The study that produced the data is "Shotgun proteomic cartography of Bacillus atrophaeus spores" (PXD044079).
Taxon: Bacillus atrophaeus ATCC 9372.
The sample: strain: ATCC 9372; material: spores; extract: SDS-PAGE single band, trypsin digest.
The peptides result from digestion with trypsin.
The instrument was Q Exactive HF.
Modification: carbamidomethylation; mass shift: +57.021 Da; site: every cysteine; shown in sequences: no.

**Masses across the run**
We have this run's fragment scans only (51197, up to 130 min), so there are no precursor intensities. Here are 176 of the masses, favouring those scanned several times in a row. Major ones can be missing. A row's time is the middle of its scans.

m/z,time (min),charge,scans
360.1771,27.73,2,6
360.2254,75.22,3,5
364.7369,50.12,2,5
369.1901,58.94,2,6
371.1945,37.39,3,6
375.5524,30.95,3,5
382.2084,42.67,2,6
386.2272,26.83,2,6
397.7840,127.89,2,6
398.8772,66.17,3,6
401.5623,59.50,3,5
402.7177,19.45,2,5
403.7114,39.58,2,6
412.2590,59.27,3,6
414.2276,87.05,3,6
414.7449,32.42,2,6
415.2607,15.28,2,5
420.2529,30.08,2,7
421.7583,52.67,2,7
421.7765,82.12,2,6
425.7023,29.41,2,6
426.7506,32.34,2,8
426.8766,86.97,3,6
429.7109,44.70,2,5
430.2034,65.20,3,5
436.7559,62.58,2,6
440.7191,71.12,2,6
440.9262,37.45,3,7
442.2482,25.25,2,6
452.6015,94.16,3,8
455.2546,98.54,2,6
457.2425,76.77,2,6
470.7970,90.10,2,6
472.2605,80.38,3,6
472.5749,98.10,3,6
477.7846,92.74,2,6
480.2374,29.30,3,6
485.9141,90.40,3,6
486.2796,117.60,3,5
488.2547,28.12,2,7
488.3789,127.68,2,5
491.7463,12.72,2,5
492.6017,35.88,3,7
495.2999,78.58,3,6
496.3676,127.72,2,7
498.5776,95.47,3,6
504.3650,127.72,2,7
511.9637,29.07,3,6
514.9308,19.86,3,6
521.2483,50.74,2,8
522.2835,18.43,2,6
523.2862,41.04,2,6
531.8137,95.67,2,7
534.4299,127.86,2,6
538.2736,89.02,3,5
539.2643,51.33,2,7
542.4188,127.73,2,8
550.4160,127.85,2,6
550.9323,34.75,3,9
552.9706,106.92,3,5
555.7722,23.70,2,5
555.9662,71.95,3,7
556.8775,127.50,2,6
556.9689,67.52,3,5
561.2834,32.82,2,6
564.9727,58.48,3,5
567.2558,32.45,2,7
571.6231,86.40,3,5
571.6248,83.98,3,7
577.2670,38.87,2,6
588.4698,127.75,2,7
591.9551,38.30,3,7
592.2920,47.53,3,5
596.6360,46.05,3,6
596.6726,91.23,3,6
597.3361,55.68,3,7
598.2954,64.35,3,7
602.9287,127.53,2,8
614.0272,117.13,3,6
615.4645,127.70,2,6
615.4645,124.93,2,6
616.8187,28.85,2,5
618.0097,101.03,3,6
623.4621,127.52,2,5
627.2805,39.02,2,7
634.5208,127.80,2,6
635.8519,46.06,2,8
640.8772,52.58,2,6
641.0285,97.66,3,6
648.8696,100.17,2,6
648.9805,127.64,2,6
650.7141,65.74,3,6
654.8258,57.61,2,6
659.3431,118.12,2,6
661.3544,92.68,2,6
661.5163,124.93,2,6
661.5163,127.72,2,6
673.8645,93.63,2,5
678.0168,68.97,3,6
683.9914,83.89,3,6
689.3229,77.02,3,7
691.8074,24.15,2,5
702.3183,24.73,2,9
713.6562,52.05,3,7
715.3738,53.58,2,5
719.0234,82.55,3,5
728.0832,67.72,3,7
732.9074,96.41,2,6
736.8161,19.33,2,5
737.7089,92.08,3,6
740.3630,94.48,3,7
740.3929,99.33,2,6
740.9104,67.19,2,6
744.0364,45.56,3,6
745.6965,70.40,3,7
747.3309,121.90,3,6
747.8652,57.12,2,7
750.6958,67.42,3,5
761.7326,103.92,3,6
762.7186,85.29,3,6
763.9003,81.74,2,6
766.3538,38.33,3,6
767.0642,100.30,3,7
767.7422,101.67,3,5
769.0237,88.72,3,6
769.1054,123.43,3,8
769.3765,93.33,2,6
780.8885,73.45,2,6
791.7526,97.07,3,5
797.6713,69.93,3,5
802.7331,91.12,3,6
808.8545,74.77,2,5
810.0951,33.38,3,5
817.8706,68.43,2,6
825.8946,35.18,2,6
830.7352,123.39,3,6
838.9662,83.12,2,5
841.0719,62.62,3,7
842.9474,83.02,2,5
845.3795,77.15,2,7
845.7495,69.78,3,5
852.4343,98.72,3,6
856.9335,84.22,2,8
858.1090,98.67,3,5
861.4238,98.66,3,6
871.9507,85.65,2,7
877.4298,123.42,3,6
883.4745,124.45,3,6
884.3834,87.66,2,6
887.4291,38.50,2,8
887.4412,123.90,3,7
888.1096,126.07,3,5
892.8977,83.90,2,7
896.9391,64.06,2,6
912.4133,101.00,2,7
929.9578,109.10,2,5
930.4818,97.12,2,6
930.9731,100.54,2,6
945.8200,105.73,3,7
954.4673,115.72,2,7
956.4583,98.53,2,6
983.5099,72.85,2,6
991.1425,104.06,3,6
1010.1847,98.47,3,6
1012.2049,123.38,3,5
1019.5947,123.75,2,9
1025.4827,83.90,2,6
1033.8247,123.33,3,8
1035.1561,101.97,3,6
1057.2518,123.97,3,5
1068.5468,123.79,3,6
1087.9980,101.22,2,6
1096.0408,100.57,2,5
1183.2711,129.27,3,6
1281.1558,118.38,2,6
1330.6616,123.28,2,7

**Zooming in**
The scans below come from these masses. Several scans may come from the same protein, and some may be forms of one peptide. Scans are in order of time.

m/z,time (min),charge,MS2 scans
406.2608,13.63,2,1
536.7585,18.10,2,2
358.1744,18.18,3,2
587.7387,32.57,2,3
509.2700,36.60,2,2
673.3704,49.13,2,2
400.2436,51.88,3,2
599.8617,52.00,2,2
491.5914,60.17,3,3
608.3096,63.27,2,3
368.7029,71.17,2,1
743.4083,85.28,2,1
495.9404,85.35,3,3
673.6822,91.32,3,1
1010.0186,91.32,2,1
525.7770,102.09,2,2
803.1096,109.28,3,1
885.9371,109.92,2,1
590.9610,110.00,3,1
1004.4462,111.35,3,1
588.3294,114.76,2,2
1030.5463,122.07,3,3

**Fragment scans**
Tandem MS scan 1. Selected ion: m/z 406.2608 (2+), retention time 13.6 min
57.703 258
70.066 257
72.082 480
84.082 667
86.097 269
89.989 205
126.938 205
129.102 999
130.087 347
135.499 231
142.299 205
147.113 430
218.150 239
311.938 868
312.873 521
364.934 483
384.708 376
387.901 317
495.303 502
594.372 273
Fragment annotation: 147.113 = y1; 218.150 = y2; 495.303 = b5; 594.372 = b6; 129.102 = y1-H2O; 130.087 = y1-NH3; 70.066 = imm. P; 72.082 = imm. V; 84.082 = imm. K-NH3
Proposed sequence: RVAPAVAK
Reliability: leaning
From: NADP-dependent malic enzyme (Conversion of malate into pyruvate) (BATR1942_12395, A0ABN3ZC88), if the peptide is right

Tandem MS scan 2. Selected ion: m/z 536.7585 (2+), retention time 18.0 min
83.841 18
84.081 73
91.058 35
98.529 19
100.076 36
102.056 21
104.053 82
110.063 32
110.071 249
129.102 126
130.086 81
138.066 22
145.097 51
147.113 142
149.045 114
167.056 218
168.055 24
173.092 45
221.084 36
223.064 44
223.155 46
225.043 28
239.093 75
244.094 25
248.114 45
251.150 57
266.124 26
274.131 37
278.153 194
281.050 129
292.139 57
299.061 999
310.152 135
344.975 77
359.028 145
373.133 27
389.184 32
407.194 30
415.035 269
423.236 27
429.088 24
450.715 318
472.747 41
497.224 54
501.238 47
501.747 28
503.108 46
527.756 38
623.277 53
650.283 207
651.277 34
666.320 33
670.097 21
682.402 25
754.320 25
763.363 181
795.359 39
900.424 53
Fragment annotation: 147.113 = y1; 278.153 = y2; 407.194 = y3; 650.283 = y5; 763.363 = y6; 900.424 = y7; 450.715 = y7(2+); 501.238 = y8(2+); 173.092 = b2; 310.152 = b3; 423.236 = b4; 666.320 = b6; 795.359 = b7; 129.102 = y1-H2O; 130.086 = y1-NH3; 389.184 = y3-H2O; 292.139 = b3-H2O; 145.097 = a2; 527.756 = precursor-H2O(2+); 373.133 = internal-NEE; 84.081 = imm. K-NH3; 102.056 = imm. E; 104.053 = imm. M; 110.071 = imm. H
Proposed sequence: ATHINEEMK
Reliability: confident
From: NADP-dependent malic enzyme (Conversion of malate into pyruvate) (BATR1942_12395, A0ABN3ZC88)

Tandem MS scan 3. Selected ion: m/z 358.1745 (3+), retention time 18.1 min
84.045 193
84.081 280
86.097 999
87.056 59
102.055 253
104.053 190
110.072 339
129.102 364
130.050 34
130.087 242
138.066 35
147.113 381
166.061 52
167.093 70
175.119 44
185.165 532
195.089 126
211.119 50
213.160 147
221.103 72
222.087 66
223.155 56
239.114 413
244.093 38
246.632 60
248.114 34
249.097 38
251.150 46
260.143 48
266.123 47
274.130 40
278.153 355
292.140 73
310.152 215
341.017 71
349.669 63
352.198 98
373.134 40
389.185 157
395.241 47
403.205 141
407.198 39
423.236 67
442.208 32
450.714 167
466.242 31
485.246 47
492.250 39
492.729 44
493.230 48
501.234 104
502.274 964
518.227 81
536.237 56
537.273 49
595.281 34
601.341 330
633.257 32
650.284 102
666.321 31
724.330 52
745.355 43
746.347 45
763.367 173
Same neutral mass as scan 2, in a different charge state and at about the same time. Shared peaks include that scan's b6, y1, y2, y3, y5, y6, y7(2+) and y8(2+).
Fragment annotation: 147.113 = y1; 278.153 = y2; 407.198 = y3; 536.237 = y4; 650.284 = y5; 763.367 = y6; 450.714 = y7(2+); 501.234 = y8(2+); 310.152 = b3; 423.236 = b4; 537.273 = b5; 666.321 = b6; 129.102 = y1-H2O; 130.087 = y1-NH3; 260.143 = y2-H2O; 389.185 = y3-H2O; 518.227 = y4-H2O; 633.257 = y5-NH3; 745.355 = y6-H2O; 746.347 = y6-NH3; 442.208 = y7-NH3(2+); 492.729 = y8-NH3(2+); 292.140 = b3-H2O; 395.241 = a4; 211.119 = internal-TH-CO; 221.103 = internal-TH-H2O; 223.155 = internal-HI-CO; 239.114 = internal-TH; 244.093 = internal-NE; 251.150 = internal-HI; 352.198 = internal-THI; 373.134 = internal-NEE; 466.242 = internal-THIN; 84.045 = imm. E-H2O; 84.081 = imm. K-NH3; 86.097 = imm. L/I; 87.056 = imm. N; 102.055 = imm. E; 104.053 = imm. M; 110.072 = imm. H; 493.230 = y8-NH3(2+) iso1
Proposed sequence: ATHINEEMK
Reliability: confident
From: NADP-dependent malic enzyme (Conversion of malate into pyruvate) (BATR1942_12395, A0ABN3ZC88)

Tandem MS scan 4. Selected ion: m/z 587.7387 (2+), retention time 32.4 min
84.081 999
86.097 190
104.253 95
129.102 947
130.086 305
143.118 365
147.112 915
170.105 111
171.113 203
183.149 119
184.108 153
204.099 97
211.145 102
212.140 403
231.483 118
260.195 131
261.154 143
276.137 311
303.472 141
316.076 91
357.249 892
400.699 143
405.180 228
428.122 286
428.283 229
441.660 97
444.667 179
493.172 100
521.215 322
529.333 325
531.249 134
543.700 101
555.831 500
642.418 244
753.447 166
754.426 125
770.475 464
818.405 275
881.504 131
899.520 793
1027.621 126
Fragment annotation: no assignments
Proposed sequence: unknown
Seems to contain ions of: M[+15.9949]KEQITAPIK (2+, m/z 587.83): 147.112 = y1; 260.195 = y2; 276.137 = b2; 357.249 = y3; 405.180 = b3; 428.283 = y4; 529.333 = y5; 642.418 = y6; 770.475 = y7; 818.405 = b7; 899.520 = y8; 1027.621 = y9

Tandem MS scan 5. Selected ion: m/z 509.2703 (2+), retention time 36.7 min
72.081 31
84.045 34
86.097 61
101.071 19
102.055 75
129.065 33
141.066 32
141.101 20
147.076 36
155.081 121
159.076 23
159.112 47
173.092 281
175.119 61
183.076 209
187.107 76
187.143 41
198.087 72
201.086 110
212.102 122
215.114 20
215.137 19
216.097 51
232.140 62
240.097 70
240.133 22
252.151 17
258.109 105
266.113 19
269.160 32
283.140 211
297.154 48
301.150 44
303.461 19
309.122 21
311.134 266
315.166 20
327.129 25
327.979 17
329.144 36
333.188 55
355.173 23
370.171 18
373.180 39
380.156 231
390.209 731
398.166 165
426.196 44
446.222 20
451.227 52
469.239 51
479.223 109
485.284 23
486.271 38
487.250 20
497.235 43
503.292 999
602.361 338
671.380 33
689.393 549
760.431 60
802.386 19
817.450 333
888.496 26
Fragment annotation: 175.119 = y1; 232.140 = y2; 333.188 = y3; 390.209 = y4; 503.292 = y5; 252.151 = y5(2+); 602.361 = y6; 689.393 = y7; 760.431 = y8; 817.450 = y9; 888.496 = y10; 201.086 = b2; 258.109 = b3; 329.144 = b4; 215.114 = y2-NH3; 373.180 = y4-NH3; 485.284 = y5-H2O; 486.271 = y5-NH3; 671.380 = y7-H2O; 183.076 = b2-H2O; 240.097 = b3-H2O; 311.134 = b4-H2O; 398.166 = b5-H2O; 497.235 = b6-H2O; 102.055 = a1; 173.092 = a2; 301.150 = a4; 101.071 = internal-AG-CO; 129.065 = internal-AG; 141.066 = internal-AS-H2O; 159.076 = internal-AS; 159.112 = internal-SV-CO; 187.107 = internal-SV; 198.087 = internal-GAS-H2O; 216.097 = internal-GAS; 315.166 = internal-GASV; 72.081 = imm. V; 84.045 = imm. E-H2O; 86.097 = imm. L/I
Proposed sequence: EAGASVIGTGR
Reliability: confident
From: NADP-dependent malic enzyme (Conversion of malate into pyruvate) (BATR1942_12395, A0ABN3ZC88)

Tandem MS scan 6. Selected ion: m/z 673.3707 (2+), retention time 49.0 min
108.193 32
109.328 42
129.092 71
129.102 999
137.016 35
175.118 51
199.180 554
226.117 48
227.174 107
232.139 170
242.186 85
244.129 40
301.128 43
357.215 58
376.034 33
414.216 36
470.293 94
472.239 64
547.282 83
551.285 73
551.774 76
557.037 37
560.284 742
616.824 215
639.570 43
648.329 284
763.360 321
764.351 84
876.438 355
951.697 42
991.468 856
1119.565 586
Fragment annotation: 175.118 = y1; 232.139 = y2; 547.282 = y5; 648.329 = y6; 763.360 = y7; 876.438 = y8; 991.468 = y9; 1119.565 = y10; 560.284 = y10(2+); 616.824 = y11(2+); 227.174 = b2; 470.293 = b4; 551.285 = y10-H2O(2+); 551.774 = y10-NH3(2+); 199.180 = a2; 242.186 = internal-IK; 244.129 = internal-KD; 472.239 = internal-KDLD
Proposed sequence: IIKDLDTSVEGR
Reliability: confident
From: Hypoxanthine phosphoribosyltransferase (BATR1942_18950, A0ABN3ZKK4)

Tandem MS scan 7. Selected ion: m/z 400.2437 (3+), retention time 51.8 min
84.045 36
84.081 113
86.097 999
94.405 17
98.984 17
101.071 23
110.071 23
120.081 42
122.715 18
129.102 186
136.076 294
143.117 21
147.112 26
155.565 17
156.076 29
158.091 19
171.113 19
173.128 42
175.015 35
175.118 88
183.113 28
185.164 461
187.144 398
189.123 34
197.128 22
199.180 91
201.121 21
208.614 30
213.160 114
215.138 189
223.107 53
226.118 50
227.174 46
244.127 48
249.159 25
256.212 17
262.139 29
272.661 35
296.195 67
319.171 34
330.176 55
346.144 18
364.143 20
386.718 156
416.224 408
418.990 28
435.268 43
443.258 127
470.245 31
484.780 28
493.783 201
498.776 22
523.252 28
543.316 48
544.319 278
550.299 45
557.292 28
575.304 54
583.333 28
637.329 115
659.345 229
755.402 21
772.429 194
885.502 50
Fragment annotation: 175.118 = y1; 319.171 = y3; 416.224 = y4; 208.614 = y4(2+); 544.319 = y5; 272.661 = y5(2+); 659.345 = y6; 330.176 = y6(2+); 772.429 = y7; 386.718 = y7(2+); 443.258 = y8(2+); 493.783 = y9(2+); 543.316 = y10(2+); 213.160 = b2; 158.091 = y1-NH3; 755.402 = y7-NH3; 484.780 = y9-H2O(2+); 296.195 = b3-H2O; 185.164 = a2; 173.128 = internal-VT-CO; 183.113 = internal-VT-H2O; 187.144 = internal-TL-CO; 197.128 = internal-TL-H2O; 199.180 = internal-LL-CO; 201.121 = internal-VT; 215.138 = internal-TL; 227.174 = internal-LL; 244.127 = internal-DK; 84.081 = imm. K-NH3; 86.097 = imm. L/I
Proposed sequence: IVTLLDKPSGR
Reliability: confident
From: Hypoxanthine phosphoribosyltransferase (BATR1942_18950, A0ABN3ZKK4)

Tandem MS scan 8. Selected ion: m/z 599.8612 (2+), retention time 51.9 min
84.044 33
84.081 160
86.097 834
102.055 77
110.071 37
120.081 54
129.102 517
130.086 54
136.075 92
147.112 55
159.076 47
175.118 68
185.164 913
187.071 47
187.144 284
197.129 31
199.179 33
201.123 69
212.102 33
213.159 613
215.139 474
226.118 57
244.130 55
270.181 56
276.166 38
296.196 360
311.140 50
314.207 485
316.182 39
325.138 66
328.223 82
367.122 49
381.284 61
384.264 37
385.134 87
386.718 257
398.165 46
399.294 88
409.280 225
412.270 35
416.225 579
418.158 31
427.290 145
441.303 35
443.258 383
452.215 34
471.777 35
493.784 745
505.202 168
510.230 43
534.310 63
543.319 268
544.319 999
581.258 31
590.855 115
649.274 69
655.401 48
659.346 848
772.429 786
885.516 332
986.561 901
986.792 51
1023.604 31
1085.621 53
Same neutral mass as scan 7, in a different charge state and at about the same time. Recurring here: scan 7's y4, y5, y6, y7, y7(2+), y8(2+), y9(2+) and y10(2+).
Fragment annotation: 175.118 = y1; 416.225 = y4; 544.319 = y5; 659.346 = y6; 772.429 = y7; 386.718 = y7(2+); 885.516 = y8; 443.258 = y8(2+); 986.561 = y9; 493.784 = y9(2+); 1085.621 = y10; 543.319 = y10(2+); 213.159 = b2; 314.207 = b3; 427.290 = b4; 655.401 = b6; 534.310 = y10-H2O(2+); 296.196 = b3-H2O; 409.280 = b4-H2O; 185.164 = a2; 399.294 = a4; 590.855 = precursor-H2O(2+); 187.144 = internal-TL-CO; 197.129 = internal-TL-H2O; 201.123 = internal-VT; 215.139 = internal-TL; 244.130 = internal-DK; 328.223 = internal-TLL; 84.081 = imm. K-NH3; 86.097 = imm. L/I
Proposed sequence: IVTLLDKPSGR
Reliability: confident
From: Hypoxanthine phosphoribosyltransferase (BATR1942_18950, A0ABN3ZKK4)

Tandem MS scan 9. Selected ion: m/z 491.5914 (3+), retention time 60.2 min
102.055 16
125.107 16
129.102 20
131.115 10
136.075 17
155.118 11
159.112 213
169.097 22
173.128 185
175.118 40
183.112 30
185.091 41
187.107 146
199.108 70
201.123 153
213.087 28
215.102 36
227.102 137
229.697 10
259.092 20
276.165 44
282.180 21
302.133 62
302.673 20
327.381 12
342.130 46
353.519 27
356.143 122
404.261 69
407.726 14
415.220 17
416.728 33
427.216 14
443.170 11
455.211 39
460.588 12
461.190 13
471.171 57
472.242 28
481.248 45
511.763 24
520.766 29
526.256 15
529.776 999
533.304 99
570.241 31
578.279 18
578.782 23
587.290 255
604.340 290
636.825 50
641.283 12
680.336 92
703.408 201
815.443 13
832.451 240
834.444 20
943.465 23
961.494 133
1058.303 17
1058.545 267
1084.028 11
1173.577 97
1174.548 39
Fragment annotation: 175.118 = y1; 276.165 = y2; 404.261 = y3; 533.304 = y4; 604.340 = y5; 302.673 = y5(2+); 703.408 = y6; 832.451 = y7; 416.728 = y7(2+); 961.494 = y8; 481.248 = y8(2+); 1058.545 = y9; 529.776 = y9(2+); 1173.577 = y10; 587.290 = y10(2+); 636.825 = y11(2+); 680.336 = y12(2+); 201.123 = b2; 415.220 = b4; 407.726 = y7-H2O(2+); 472.242 = y8-H2O(2+); 520.766 = y9-H2O(2+); 578.279 = y10-H2O(2+); 578.782 = y10-NH3(2+); 183.112 = b2-H2O; 282.180 = b3-H2O; 173.128 = a2; 159.112 = internal-SV-CO; 169.097 = internal-SV-H2O; 185.091 = internal-DP-CO; 187.107 = internal-SV; 199.108 = internal-PE-CO; 213.087 = internal-DP; 215.102 = internal-VD; 227.102 = internal-PE; 259.092 = internal-EE; 302.133 = internal-SVD; 342.130 = internal-DPE; 356.143 = internal-PEE; 455.211 = internal-PEEV; 471.171 = internal-DPEE; 102.055 = imm. E
Proposed sequence: ISVDPEEVAEKTR
Reliability: confident
From: NADP-dependent malic enzyme (Conversion of malate into pyruvate) (BATR1942_12395, A0ABN3ZC88)

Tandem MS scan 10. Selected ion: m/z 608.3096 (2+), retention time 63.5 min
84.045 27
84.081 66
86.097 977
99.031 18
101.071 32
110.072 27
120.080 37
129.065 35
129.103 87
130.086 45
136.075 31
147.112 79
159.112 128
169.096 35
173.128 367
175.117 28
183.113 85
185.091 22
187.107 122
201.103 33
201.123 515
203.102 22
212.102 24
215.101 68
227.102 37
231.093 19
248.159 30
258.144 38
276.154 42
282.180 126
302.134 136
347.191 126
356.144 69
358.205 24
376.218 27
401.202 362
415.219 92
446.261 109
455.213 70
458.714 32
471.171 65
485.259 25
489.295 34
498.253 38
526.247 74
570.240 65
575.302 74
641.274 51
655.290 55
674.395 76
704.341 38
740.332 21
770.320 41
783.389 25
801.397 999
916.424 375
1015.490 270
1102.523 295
Against scan 9, the neutral mass is about 257.15 Da lighter. Recurring here: that scan's b2 and b4. Moved by the same mass: scan 9's y3 to 147.112 (y1 here), y4 to 276.154 (y2 here), y5 to 347.191 (y3 here), y6 to 446.261 (y4 here), y7 to 575.302 (y5 here).
Fragment annotation: 147.112 = y1; 276.154 = y2; 347.191 = y3; 446.261 = y4; 575.302 = y5; 704.341 = y6; 801.397 = y7; 401.202 = y7(2+); 916.424 = y8; 458.714 = y8(2+); 1015.490 = y9; 1102.523 = y10; 201.123 = b2; 415.219 = b4; 129.103 = y1-H2O; 130.086 = y1-NH3; 258.144 = y2-H2O; 783.389 = y7-H2O; 183.113 = b2-H2O; 282.180 = b3-H2O; 173.128 = a2; 159.112 = internal-SV-CO; 169.096 = internal-SV-H2O; 187.107 = internal-SV; 215.101 = internal-VD; 227.102 = internal-PE; 302.134 = internal-SVD; 356.144 = internal-PEE; 455.213 = internal-PEEV; 471.171 = internal-DPEE; 526.247 = internal-PEEVA; 655.290 = internal-PEEVAE; 84.045 = imm. E-H2O; 84.081 = imm. K-NH3; 86.097 = imm. L/I
Proposed sequence: ISVDPEEVAEK
Reliability: confident
From: NADP-dependent malic enzyme (Conversion of malate into pyruvate) (BATR1942_12395, A0ABN3ZC88)

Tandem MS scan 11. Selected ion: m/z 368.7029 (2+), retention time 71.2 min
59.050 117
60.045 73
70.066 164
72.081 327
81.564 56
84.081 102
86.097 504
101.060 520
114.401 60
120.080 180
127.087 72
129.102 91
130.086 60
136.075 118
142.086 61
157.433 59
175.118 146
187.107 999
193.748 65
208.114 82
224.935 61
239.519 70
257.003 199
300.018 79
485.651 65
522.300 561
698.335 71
Fragment annotation: 129.102 = y1-H2O; 130.086 = y1-NH3; 84.081 = imm. K-NH3; 120.080 = imm. F
Proposed sequence: KGAADFK
Reliability: tentative
From: Transcriptional regulator (AraC/XylS family) protein (BATR1942_01090, A0ABN3ZAQ0), if the peptide is right

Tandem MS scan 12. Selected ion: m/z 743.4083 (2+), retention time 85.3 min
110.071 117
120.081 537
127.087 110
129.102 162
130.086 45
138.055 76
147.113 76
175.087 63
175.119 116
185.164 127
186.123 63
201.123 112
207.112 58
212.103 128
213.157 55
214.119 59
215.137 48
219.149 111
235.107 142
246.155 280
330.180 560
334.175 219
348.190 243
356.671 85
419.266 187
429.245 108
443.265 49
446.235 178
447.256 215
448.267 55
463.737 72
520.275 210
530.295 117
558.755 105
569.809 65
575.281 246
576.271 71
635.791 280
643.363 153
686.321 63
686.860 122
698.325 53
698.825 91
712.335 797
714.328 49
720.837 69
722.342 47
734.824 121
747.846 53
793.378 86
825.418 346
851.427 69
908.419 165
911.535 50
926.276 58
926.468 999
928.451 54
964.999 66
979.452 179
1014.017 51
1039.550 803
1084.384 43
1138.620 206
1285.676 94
Fragment annotation: 175.119 = y1; 246.155 = y2; 446.235 = y4; 575.281 = y5; 712.335 = y6; 356.671 = y6(2+); 825.418 = y7; 926.468 = y8; 463.737 = y8(2+); 1039.550 = y9; 520.275 = y9(2+); 1138.620 = y10; 569.809 = y10(2+); 1285.676 = y11; 686.860 = y12(2+); 201.123 = b2; 348.190 = b3; 447.256 = b4; 911.535 = b8; 330.180 = b3-H2O; 429.245 = b4-H2O; 419.266 = a4; 185.164 = internal-VI-CO; 207.112 = internal-SF-CO; 213.157 = internal-VI; 215.137 = internal-IT; 235.107 = internal-SF; 334.175 = internal-SFV; 110.071 = imm. H; 120.081 = imm. F
Proposed sequence: ISFVITIHEAEAR
Reliability: confident
From: Stress adaptation protein (BATR1942_20080, A0ABN3ZFL8)

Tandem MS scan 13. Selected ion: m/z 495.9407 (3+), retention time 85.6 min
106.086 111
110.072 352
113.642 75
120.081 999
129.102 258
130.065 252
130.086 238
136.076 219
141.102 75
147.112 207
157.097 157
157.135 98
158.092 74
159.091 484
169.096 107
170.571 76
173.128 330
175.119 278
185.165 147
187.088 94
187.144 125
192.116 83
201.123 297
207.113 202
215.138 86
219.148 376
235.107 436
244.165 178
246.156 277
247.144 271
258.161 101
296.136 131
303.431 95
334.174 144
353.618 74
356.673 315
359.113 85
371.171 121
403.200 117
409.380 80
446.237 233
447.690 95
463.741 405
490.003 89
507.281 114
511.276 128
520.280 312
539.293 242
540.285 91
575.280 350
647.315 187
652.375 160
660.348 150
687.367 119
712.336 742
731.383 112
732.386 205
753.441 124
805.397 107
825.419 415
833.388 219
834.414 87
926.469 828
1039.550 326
Same neutral mass as scan 12, in a different charge state and at about the same time. Recurring here: scan 12's y5, y6, y6(2+), y7, y8, y8(2+), y9 and y9(2+).
Fragment annotation: 175.119 = y1; 246.156 = y2; 446.237 = y4; 575.280 = y5; 712.336 = y6; 356.673 = y6(2+); 825.419 = y7; 926.469 = y8; 463.741 = y8(2+); 1039.550 = y9; 520.280 = y9(2+); 201.123 = b2; 158.092 = y1-NH3; 511.276 = y9-H2O(2+); 173.128 = a2; 187.144 = internal-IT-CO; 207.113 = internal-SF-CO; 215.138 = internal-IT; 219.148 = internal-FV-CO; 235.107 = internal-SF; 247.144 = internal-FV; 334.174 = internal-SFV; 110.072 = imm. H; 120.081 = imm. F
Proposed sequence: ISFVITIHEAEAR
Reliability: confident
From: Stress adaptation protein (BATR1942_20080, A0ABN3ZFL8)

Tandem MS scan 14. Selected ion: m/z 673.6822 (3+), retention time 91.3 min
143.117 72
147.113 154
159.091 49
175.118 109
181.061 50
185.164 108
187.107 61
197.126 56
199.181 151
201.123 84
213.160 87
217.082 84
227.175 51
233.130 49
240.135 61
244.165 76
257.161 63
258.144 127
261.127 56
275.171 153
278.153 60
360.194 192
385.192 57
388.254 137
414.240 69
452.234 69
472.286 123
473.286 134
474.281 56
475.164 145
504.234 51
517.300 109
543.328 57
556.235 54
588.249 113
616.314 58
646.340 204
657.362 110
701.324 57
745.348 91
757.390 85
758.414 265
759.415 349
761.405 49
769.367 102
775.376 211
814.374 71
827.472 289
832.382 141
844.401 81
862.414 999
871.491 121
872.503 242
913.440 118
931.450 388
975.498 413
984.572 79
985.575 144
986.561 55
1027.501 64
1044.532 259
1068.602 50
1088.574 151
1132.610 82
Fragment annotation: 147.113 = y1; 275.171 = y2; 388.254 = y3; 517.300 = y4; 646.340 = y5; 775.376 = y6; 862.414 = y7; 975.498 = y8; 1088.574 = y9; 616.314 = b5; 745.348 = b6; 832.382 = b7; 931.450 = b8; 1044.532 = b9; 257.161 = y2-H2O; 258.144 = y2-NH3; 844.401 = y7-H2O; 814.374 = b7-H2O; 913.440 = b8-H2O; 1027.501 = b9-NH3; 187.107 = internal-SV; 199.181 = internal-LI-CO; 201.123 = internal-IS; 217.082 = internal-ES; 227.175 = internal-LI; 475.164 = internal-SEEE
Proposed sequence: MKQDIESVLISEEEIQK
Reliability: confident
From: Hypoxanthine phosphoribosyltransferase (BATR1942_18950, A0ABN3ZKK4)
Further peaks fit a co-eluting peptide: LVM[+15.9949]LLTNAPSIR (2+, m/z 672.39): 175.118 = y1; 213.160 = b2; 360.194 = b3; 472.286 = y4; 657.362 = y6; 758.414 = y7; 871.491 = y8

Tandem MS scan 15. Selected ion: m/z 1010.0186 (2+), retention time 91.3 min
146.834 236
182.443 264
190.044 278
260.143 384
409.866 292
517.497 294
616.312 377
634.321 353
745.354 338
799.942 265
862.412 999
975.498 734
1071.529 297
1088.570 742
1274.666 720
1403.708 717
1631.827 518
The same neutral mass as scan 14, at another charge and at about the same time. Shared peaks include that scan's b5, b6, y7, y8 and y9.
Fragment annotation: 862.412 = y7; 975.498 = y8; 1088.570 = y9; 1274.666 = y11; 1403.708 = y12; 1631.827 = y14; 260.143 = b2; 616.312 = b5; 745.354 = b6
Proposed sequence: MKQDIESVLISEEEIQK
Reliability: fairly confident
From: Hypoxanthine phosphoribosyltransferase (BATR1942_18950, A0ABN3ZKK4)

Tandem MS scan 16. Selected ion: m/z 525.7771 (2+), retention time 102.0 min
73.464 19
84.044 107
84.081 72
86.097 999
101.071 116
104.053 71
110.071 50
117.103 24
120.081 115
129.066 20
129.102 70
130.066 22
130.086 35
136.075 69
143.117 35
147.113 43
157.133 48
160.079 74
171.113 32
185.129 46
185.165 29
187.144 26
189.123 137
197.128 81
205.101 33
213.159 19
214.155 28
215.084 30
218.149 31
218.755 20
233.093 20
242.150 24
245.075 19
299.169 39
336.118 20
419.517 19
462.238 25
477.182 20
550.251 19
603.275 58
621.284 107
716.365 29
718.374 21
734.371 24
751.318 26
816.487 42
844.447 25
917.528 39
Fragment annotation: 189.123 = y2; 185.129 = b2; 621.284 = b6; 734.371 = b7; 171.113 = y2-H2O; 299.169 = y3-H2O; 603.275 = b6-H2O; 716.365 = b7-H2O; 157.133 = a2; 214.155 = internal-LQ-CO; 242.150 = internal-LQ; 336.118 = internal-DYG; 462.238 = internal-YGLQ; 84.044 = imm. Q-NH3; 86.097 = imm. L/I; 101.071 = imm. Q; 136.075 = imm. Y
Proposed sequence: IATDYGLQIG
Reliability: fairly confident
From: Stress adaptation protein (BATR1942_20080, A0ABN3ZFL8)

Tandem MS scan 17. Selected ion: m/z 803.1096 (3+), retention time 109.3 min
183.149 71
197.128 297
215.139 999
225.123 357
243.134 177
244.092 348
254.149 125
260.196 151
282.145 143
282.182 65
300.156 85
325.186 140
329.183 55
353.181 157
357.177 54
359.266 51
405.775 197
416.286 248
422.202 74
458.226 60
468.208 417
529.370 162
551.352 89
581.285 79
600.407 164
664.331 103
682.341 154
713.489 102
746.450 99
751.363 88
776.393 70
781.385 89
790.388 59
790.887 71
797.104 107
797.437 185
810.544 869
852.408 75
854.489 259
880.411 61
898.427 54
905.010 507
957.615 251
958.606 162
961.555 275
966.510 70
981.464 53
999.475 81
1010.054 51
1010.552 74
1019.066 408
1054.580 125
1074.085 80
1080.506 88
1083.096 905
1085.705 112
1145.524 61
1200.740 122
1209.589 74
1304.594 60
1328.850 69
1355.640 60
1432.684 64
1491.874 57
Fragment annotation: 260.196 = y2; 359.266 = y3; 416.286 = y4; 529.370 = y5; 600.407 = y6; 713.489 = y7; 810.544 = y8; 405.775 = y8(2+); 957.615 = y9; 1085.705 = y10; 1200.740 = y11; 1491.874 = y13; 746.450 = y13(2+); 854.489 = y15(2+); 905.010 = y16(2+); 961.555 = y17(2+); 1019.066 = y18(2+); 1054.580 = y19(2+); 1083.096 = y20(2+); 243.134 = b2; 300.156 = b3; 1010.054 = y18-H2O(2+); 1010.552 = y18-NH3(2+); 1074.085 = y20-H2O(2+); 225.123 = b2-H2O; 282.145 = b3-H2O; 353.181 = b4-H2O; 468.208 = b5-H2O; 581.285 = b6-H2O; 682.341 = b7-H2O; 1304.594 = b12-H2O; 1432.684 = b13-H2O; 790.388 = b14-H2O(2+); 790.887 = b14-NH3(2+); 215.139 = a2; 797.104 = precursor-H2O(3+); 797.437 = precursor-NH3(3+); 244.092 = internal-GAD; 282.182 = internal-PLA; 357.177 = internal-LGAD; 551.352 = internal-PLAIGV
Proposed sequence: ELGADLTSEYKDKFPLAIGVLK
Reliability: confident
From: Hypoxanthine phosphoribosyltransferase (BATR1942_18950, A0ABN3ZKK4)

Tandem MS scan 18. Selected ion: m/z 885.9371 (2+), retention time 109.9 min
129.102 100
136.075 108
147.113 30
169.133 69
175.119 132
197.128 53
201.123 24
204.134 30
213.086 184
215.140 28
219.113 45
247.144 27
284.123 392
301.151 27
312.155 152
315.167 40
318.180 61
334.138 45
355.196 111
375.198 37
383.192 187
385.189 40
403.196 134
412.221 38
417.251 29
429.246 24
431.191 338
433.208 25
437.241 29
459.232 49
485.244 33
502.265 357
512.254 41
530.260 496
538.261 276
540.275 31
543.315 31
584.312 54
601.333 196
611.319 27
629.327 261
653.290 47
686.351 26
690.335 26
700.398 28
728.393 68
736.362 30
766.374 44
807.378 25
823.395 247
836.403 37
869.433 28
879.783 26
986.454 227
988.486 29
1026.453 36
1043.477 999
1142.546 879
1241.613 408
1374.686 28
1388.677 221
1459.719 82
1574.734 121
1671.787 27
Fragment annotation: 175.119 = y1; 375.198 = y3; 538.261 = y4; 653.290 = y5; 766.374 = y6; 823.395 = y7; 986.454 = y8; 1043.477 = y9; 1142.546 = y10; 1241.613 = y11; 1388.677 = y12; 1459.719 = y13; 1574.734 = y14; 1671.787 = y15; 836.403 = y15(2+); 197.128 = b2; 312.155 = b3; 383.192 = b4; 530.260 = b5; 629.327 = b6; 728.393 = b7; 1026.453 = y9-NH3; 512.254 = b5-H2O; 611.319 = b6-H2O; 169.133 = a2; 355.196 = a4; 502.265 = a5; 601.333 = a6; 700.398 = a7; 213.086 = internal-PD; 219.113 = internal-AF; 247.144 = internal-FV; 284.123 = internal-PDA; 318.180 = internal-AFV; 334.138 = internal-DAF; 417.251 = internal-AFVV; 431.191 = internal-PDAF; 433.208 = internal-DAFV; 136.075 = imm. Y
Proposed sequence: VPDAFVVGYGLDYAER
Reliability: confident
From: Hypoxanthine phosphoribosyltransferase (BATR1942_18950, A0ABN3ZKK4)

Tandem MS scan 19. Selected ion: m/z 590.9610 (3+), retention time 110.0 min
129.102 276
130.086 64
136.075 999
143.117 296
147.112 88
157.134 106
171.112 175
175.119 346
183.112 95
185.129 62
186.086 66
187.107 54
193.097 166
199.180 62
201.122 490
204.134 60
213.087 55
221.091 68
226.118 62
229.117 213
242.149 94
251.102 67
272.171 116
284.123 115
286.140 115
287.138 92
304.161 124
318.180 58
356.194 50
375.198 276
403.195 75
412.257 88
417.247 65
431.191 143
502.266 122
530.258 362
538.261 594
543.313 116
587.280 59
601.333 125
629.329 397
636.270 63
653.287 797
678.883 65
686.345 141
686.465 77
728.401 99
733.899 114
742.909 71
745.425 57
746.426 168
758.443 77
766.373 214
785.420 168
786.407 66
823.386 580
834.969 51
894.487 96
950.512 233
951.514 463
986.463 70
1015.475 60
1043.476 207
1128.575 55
The same neutral mass as scan 18, in a different charge state and at about the same time. Recurring here: that scan's y1, y3, y4, y5, y6, y7, y8 and y9.
Fragment annotation: 175.119 = y1; 304.161 = y2; 375.198 = y3; 538.261 = y4; 653.287 = y5; 766.373 = y6; 823.386 = y7; 986.463 = y8; 1043.476 = y9; 530.258 = b5; 629.329 = b6; 728.401 = b7; 785.420 = b8; 287.138 = y2-NH3; 403.195 = y7-H2O(2+); 502.266 = a5; 601.333 = a6; 143.117 = internal-GL-CO; 171.112 = internal-GL; 193.097 = internal-GY-CO; 201.122 = internal-LD-CO; 213.087 = internal-PD; 221.091 = internal-GY; 229.117 = internal-LD; 284.123 = internal-PDA; 286.140 = internal-GLD; 318.180 = internal-AFV; 417.247 = internal-AFVV; 431.191 = internal-PDAF; 136.075 = imm. Y
Proposed sequence: VPDAFVVGYGLDYAER
Reliability: confident
From: Hypoxanthine phosphoribosyltransferase (BATR1942_18950, A0ABN3ZKK4)

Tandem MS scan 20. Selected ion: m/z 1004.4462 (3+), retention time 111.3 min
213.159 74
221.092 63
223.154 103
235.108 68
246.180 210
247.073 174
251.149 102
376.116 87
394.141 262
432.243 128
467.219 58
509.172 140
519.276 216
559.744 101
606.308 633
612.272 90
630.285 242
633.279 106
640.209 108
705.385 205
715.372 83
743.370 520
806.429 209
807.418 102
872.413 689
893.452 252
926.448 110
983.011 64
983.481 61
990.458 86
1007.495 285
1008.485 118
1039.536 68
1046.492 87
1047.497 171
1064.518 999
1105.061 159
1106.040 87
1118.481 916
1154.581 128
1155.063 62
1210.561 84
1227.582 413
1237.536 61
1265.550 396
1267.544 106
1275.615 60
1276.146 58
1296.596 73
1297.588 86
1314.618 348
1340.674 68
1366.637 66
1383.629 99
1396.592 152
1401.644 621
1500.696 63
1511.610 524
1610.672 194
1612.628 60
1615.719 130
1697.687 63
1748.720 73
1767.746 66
Fragment annotation: 246.180 = y2; 432.243 = y4; 519.276 = y5; 606.308 = y6; 705.385 = y7; 806.429 = y8; 893.452 = y9; 1007.495 = y10; 1064.518 = y11; 1227.582 = y12; 1314.618 = y13; 1401.644 = y14; 1500.696 = y15; 1615.719 = y16; 251.149 = b2; 467.219 = b4; 630.285 = b5; 743.370 = b6; 872.413 = b7; 1118.481 = b9; 559.744 = b9(2+); 1265.550 = b10; 633.279 = b10(2+); 1396.592 = b11; 1511.610 = b12; 1610.672 = b13; 990.458 = y10-NH3; 1047.497 = y11-NH3; 1210.561 = y12-NH3; 1296.596 = y13-H2O; 1297.588 = y13-NH3; 1383.629 = y14-H2O; 612.272 = b5-H2O; 223.154 = a2; 715.372 = a6; 221.092 = internal-YG; 247.073 = internal-MD; 376.116 = internal-EMD; 394.141 = internal-MDF; 509.172 = internal-DFMD
Proposed sequence: HIDTYLEMDFMDVSSYGNSTVSSGEVK
Reliability: confident
From: Hypoxanthine phosphoribosyltransferase (BATR1942_18950, A0ABN3ZKK4)

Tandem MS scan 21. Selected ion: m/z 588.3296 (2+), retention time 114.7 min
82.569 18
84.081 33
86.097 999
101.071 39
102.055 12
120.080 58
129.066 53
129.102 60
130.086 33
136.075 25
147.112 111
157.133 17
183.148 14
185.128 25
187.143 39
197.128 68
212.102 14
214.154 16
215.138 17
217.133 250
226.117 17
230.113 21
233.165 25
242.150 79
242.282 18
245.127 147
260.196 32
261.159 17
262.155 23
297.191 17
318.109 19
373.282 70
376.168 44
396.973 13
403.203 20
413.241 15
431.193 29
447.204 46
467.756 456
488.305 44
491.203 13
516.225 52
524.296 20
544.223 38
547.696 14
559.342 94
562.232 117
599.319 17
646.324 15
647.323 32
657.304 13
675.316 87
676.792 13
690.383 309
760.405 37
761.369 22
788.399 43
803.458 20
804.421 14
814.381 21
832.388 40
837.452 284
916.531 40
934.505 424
Fragment annotation: 147.112 = y1; 260.196 = y2; 373.282 = y3; 488.305 = y4; 559.342 = y5; 690.383 = y6; 837.452 = y7; 934.505 = y8; 467.756 = y8(2+); 524.296 = y9(2+); 129.066 = b2; 242.150 = b3; 129.102 = y1-H2O; 130.086 = y1-NH3; 101.071 = a2; 214.154 = a3; 157.133 = internal-AL-CO; 185.128 = internal-AL; 217.133 = internal-PF-CO; 245.127 = internal-PF; 318.109 = internal-MAD; 376.168 = internal-PFM; 413.241 = internal-ADLL; 431.193 = internal-MADL; 447.204 = internal-PFMA; 562.232 = internal-PFMAD; 675.316 = internal-PFMADL; 84.081 = imm. K-NH3; 86.097 = imm. L/I; 120.080 = imm. F
Proposed sequence: GALPFMADLLK
Reliability: confident
From: Hypoxanthine phosphoribosyltransferase (BATR1942_18950, A0ABN3ZKK4)

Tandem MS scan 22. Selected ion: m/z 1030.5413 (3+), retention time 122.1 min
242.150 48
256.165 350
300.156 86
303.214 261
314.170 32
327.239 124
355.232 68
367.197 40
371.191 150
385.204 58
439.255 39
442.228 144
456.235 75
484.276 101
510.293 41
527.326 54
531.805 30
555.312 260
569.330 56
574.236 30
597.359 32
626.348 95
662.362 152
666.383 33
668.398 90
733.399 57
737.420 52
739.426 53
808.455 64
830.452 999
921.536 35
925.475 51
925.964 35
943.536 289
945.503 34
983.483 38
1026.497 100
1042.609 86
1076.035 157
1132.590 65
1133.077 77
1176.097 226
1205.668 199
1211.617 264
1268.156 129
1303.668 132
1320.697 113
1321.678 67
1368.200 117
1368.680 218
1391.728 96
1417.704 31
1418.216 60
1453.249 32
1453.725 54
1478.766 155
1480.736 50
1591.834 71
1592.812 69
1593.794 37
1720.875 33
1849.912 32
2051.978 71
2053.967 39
Fragment annotation: 303.214 = y2; 662.362 = y5; 733.399 = y6; 367.197 = y6(2+); 830.452 = y7; 943.536 = y8; 1042.609 = y9; 1205.668 = y10; 1320.697 = y11; 1391.728 = y12; 1478.766 = y13; 1591.834 = y14; 1720.875 = y15; 1849.912 = y16; 925.475 = y16(2+); 2051.978 = y18; 1026.497 = y18(2+); 1076.035 = y19(2+); 1132.590 = y20(2+); 1176.097 = y21(2+); 1211.617 = y22(2+); 1268.156 = y23(2+); 1303.668 = y24(2+); 1368.200 = y25(2+); 1417.704 = y26(2+); 1453.249 = y27(2+); 256.165 = b3; 355.232 = b4; 484.276 = b5; 555.312 = b6; 668.398 = b7; 739.426 = b8; 808.455 = b9-H2O; 921.536 = b10-H2O; 1480.736 = b15-H2O; 327.239 = a4; 242.150 = internal-AAV; 300.156 = internal-AVE; 314.170 = internal-EAI; 371.191 = internal-AAVE; 1418.216 = y26(2+) iso1
Proposed sequence: IAAVEAIASLVSDEELSADYVIPAPFDKR
Reliability: confident
From: NADP-dependent malic enzyme (Conversion of malate into pyruvate) (BATR1942_12395, A0ABN3ZC88)

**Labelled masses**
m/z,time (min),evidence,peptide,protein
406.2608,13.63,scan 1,RVAPAVAK (uncertain),"NADP-dependent malic enzyme (Conversion of malate into pyruvate) (A0ABN3ZC88), if the peptide is right"
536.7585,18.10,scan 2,ATHINEEMK,NADP-dependent malic enzyme (Conversion of malate into pyruvate) (A0ABN3ZC88)
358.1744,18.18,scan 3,ATHINEEMK,NADP-dependent malic enzyme (Conversion of malate into pyruvate) (A0ABN3ZC88)
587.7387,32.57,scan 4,unlabelled,-
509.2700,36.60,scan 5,EAGASVIGTGR,NADP-dependent malic enzyme (Conversion of malate into pyruvate) (A0ABN3ZC88)
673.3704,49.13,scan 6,IIKDLDTSVEGR,Hypoxanthine phosphoribosyltransferase (A0ABN3ZKK4)
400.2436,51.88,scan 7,IVTLLDKPSGR,Hypoxanthine phosphoribosyltransferase (A0ABN3ZKK4)
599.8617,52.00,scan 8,IVTLLDKPSGR,Hypoxanthine phosphoribosyltransferase (A0ABN3ZKK4)
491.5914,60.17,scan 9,ISVDPEEVAEKTR,NADP-dependent malic enzyme (Conversion of malate into pyruvate) (A0ABN3ZC88)
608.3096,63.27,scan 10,ISVDPEEVAEK,NADP-dependent malic enzyme (Conversion of malate into pyruvate) (A0ABN3ZC88)
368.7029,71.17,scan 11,KGAADFK (only a guess),"Transcriptional regulator (AraC/XylS family) protein (A0ABN3ZAQ0), if the peptide is right"
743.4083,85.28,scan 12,ISFVITIHEAEAR,Stress adaptation protein (A0ABN3ZFL8)
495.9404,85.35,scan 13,ISFVITIHEAEAR,Stress adaptation protein (A0ABN3ZFL8)
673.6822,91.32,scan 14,MKQDIESVLISEEEIQK,Hypoxanthine phosphoribosyltransferase (A0ABN3ZKK4)
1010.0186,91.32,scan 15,MKQDIESVLISEEEIQK,Hypoxanthine phosphoribosyltransferase (A0ABN3ZKK4)
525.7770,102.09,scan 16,IATDYGLQIG,Stress adaptation protein (A0ABN3ZFL8)
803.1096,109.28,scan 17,ELGADLTSEYKDKFPLAIGVLK,Hypoxanthine phosphoribosyltransferase (A0ABN3ZKK4)
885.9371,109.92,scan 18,VPDAFVVGYGLDYAER,Hypoxanthine phosphoribosyltransferase (A0ABN3ZKK4)
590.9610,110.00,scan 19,VPDAFVVGYGLDYAER,Hypoxanthine phosphoribosyltransferase (A0ABN3ZKK4)
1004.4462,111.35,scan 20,HIDTYLEMDFMDVSSYGNSTVSSGEVK,Hypoxanthine phosphoribosyltransferase (A0ABN3ZKK4)
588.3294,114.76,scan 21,GALPFMADLLK,Hypoxanthine phosphoribosyltransferase (A0ABN3ZKK4)
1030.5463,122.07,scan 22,IAAVEAIASLVSDEELSADYVIPAPFDKR,NADP-dependent malic enzyme (Conversion of malate into pyruvate) (A0ABN3ZC88)

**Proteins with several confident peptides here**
- Scans 2, 3, 5, 9, 10 and 22: 5 peptides of NADP-dependent malic enzyme (Conversion of malate into pyruvate) (BATR1942_12395, A0ABN3ZC88). These scans cover residues 298-308, 333-370 and 391-403 of its 410 residues. Scan 1 may belong here too.
- Scans 6, 7, 8, 14, 15, 17, 18, 19, 20 and 21: 7 peptides of Hypoxanthine phosphoribosyltransferase (BATR1942_18950, A0ABN3ZKK4). These scans cover residues 1-17, 21-92, 124-134 and 147-162 of its 179 residues.
- Scans 12, 13 and 16: 2 peptides of Stress adaptation protein (BATR1942_20080, A0ABN3ZFL8). These scans cover residues 106-118 and 184-193 of its 193 residues.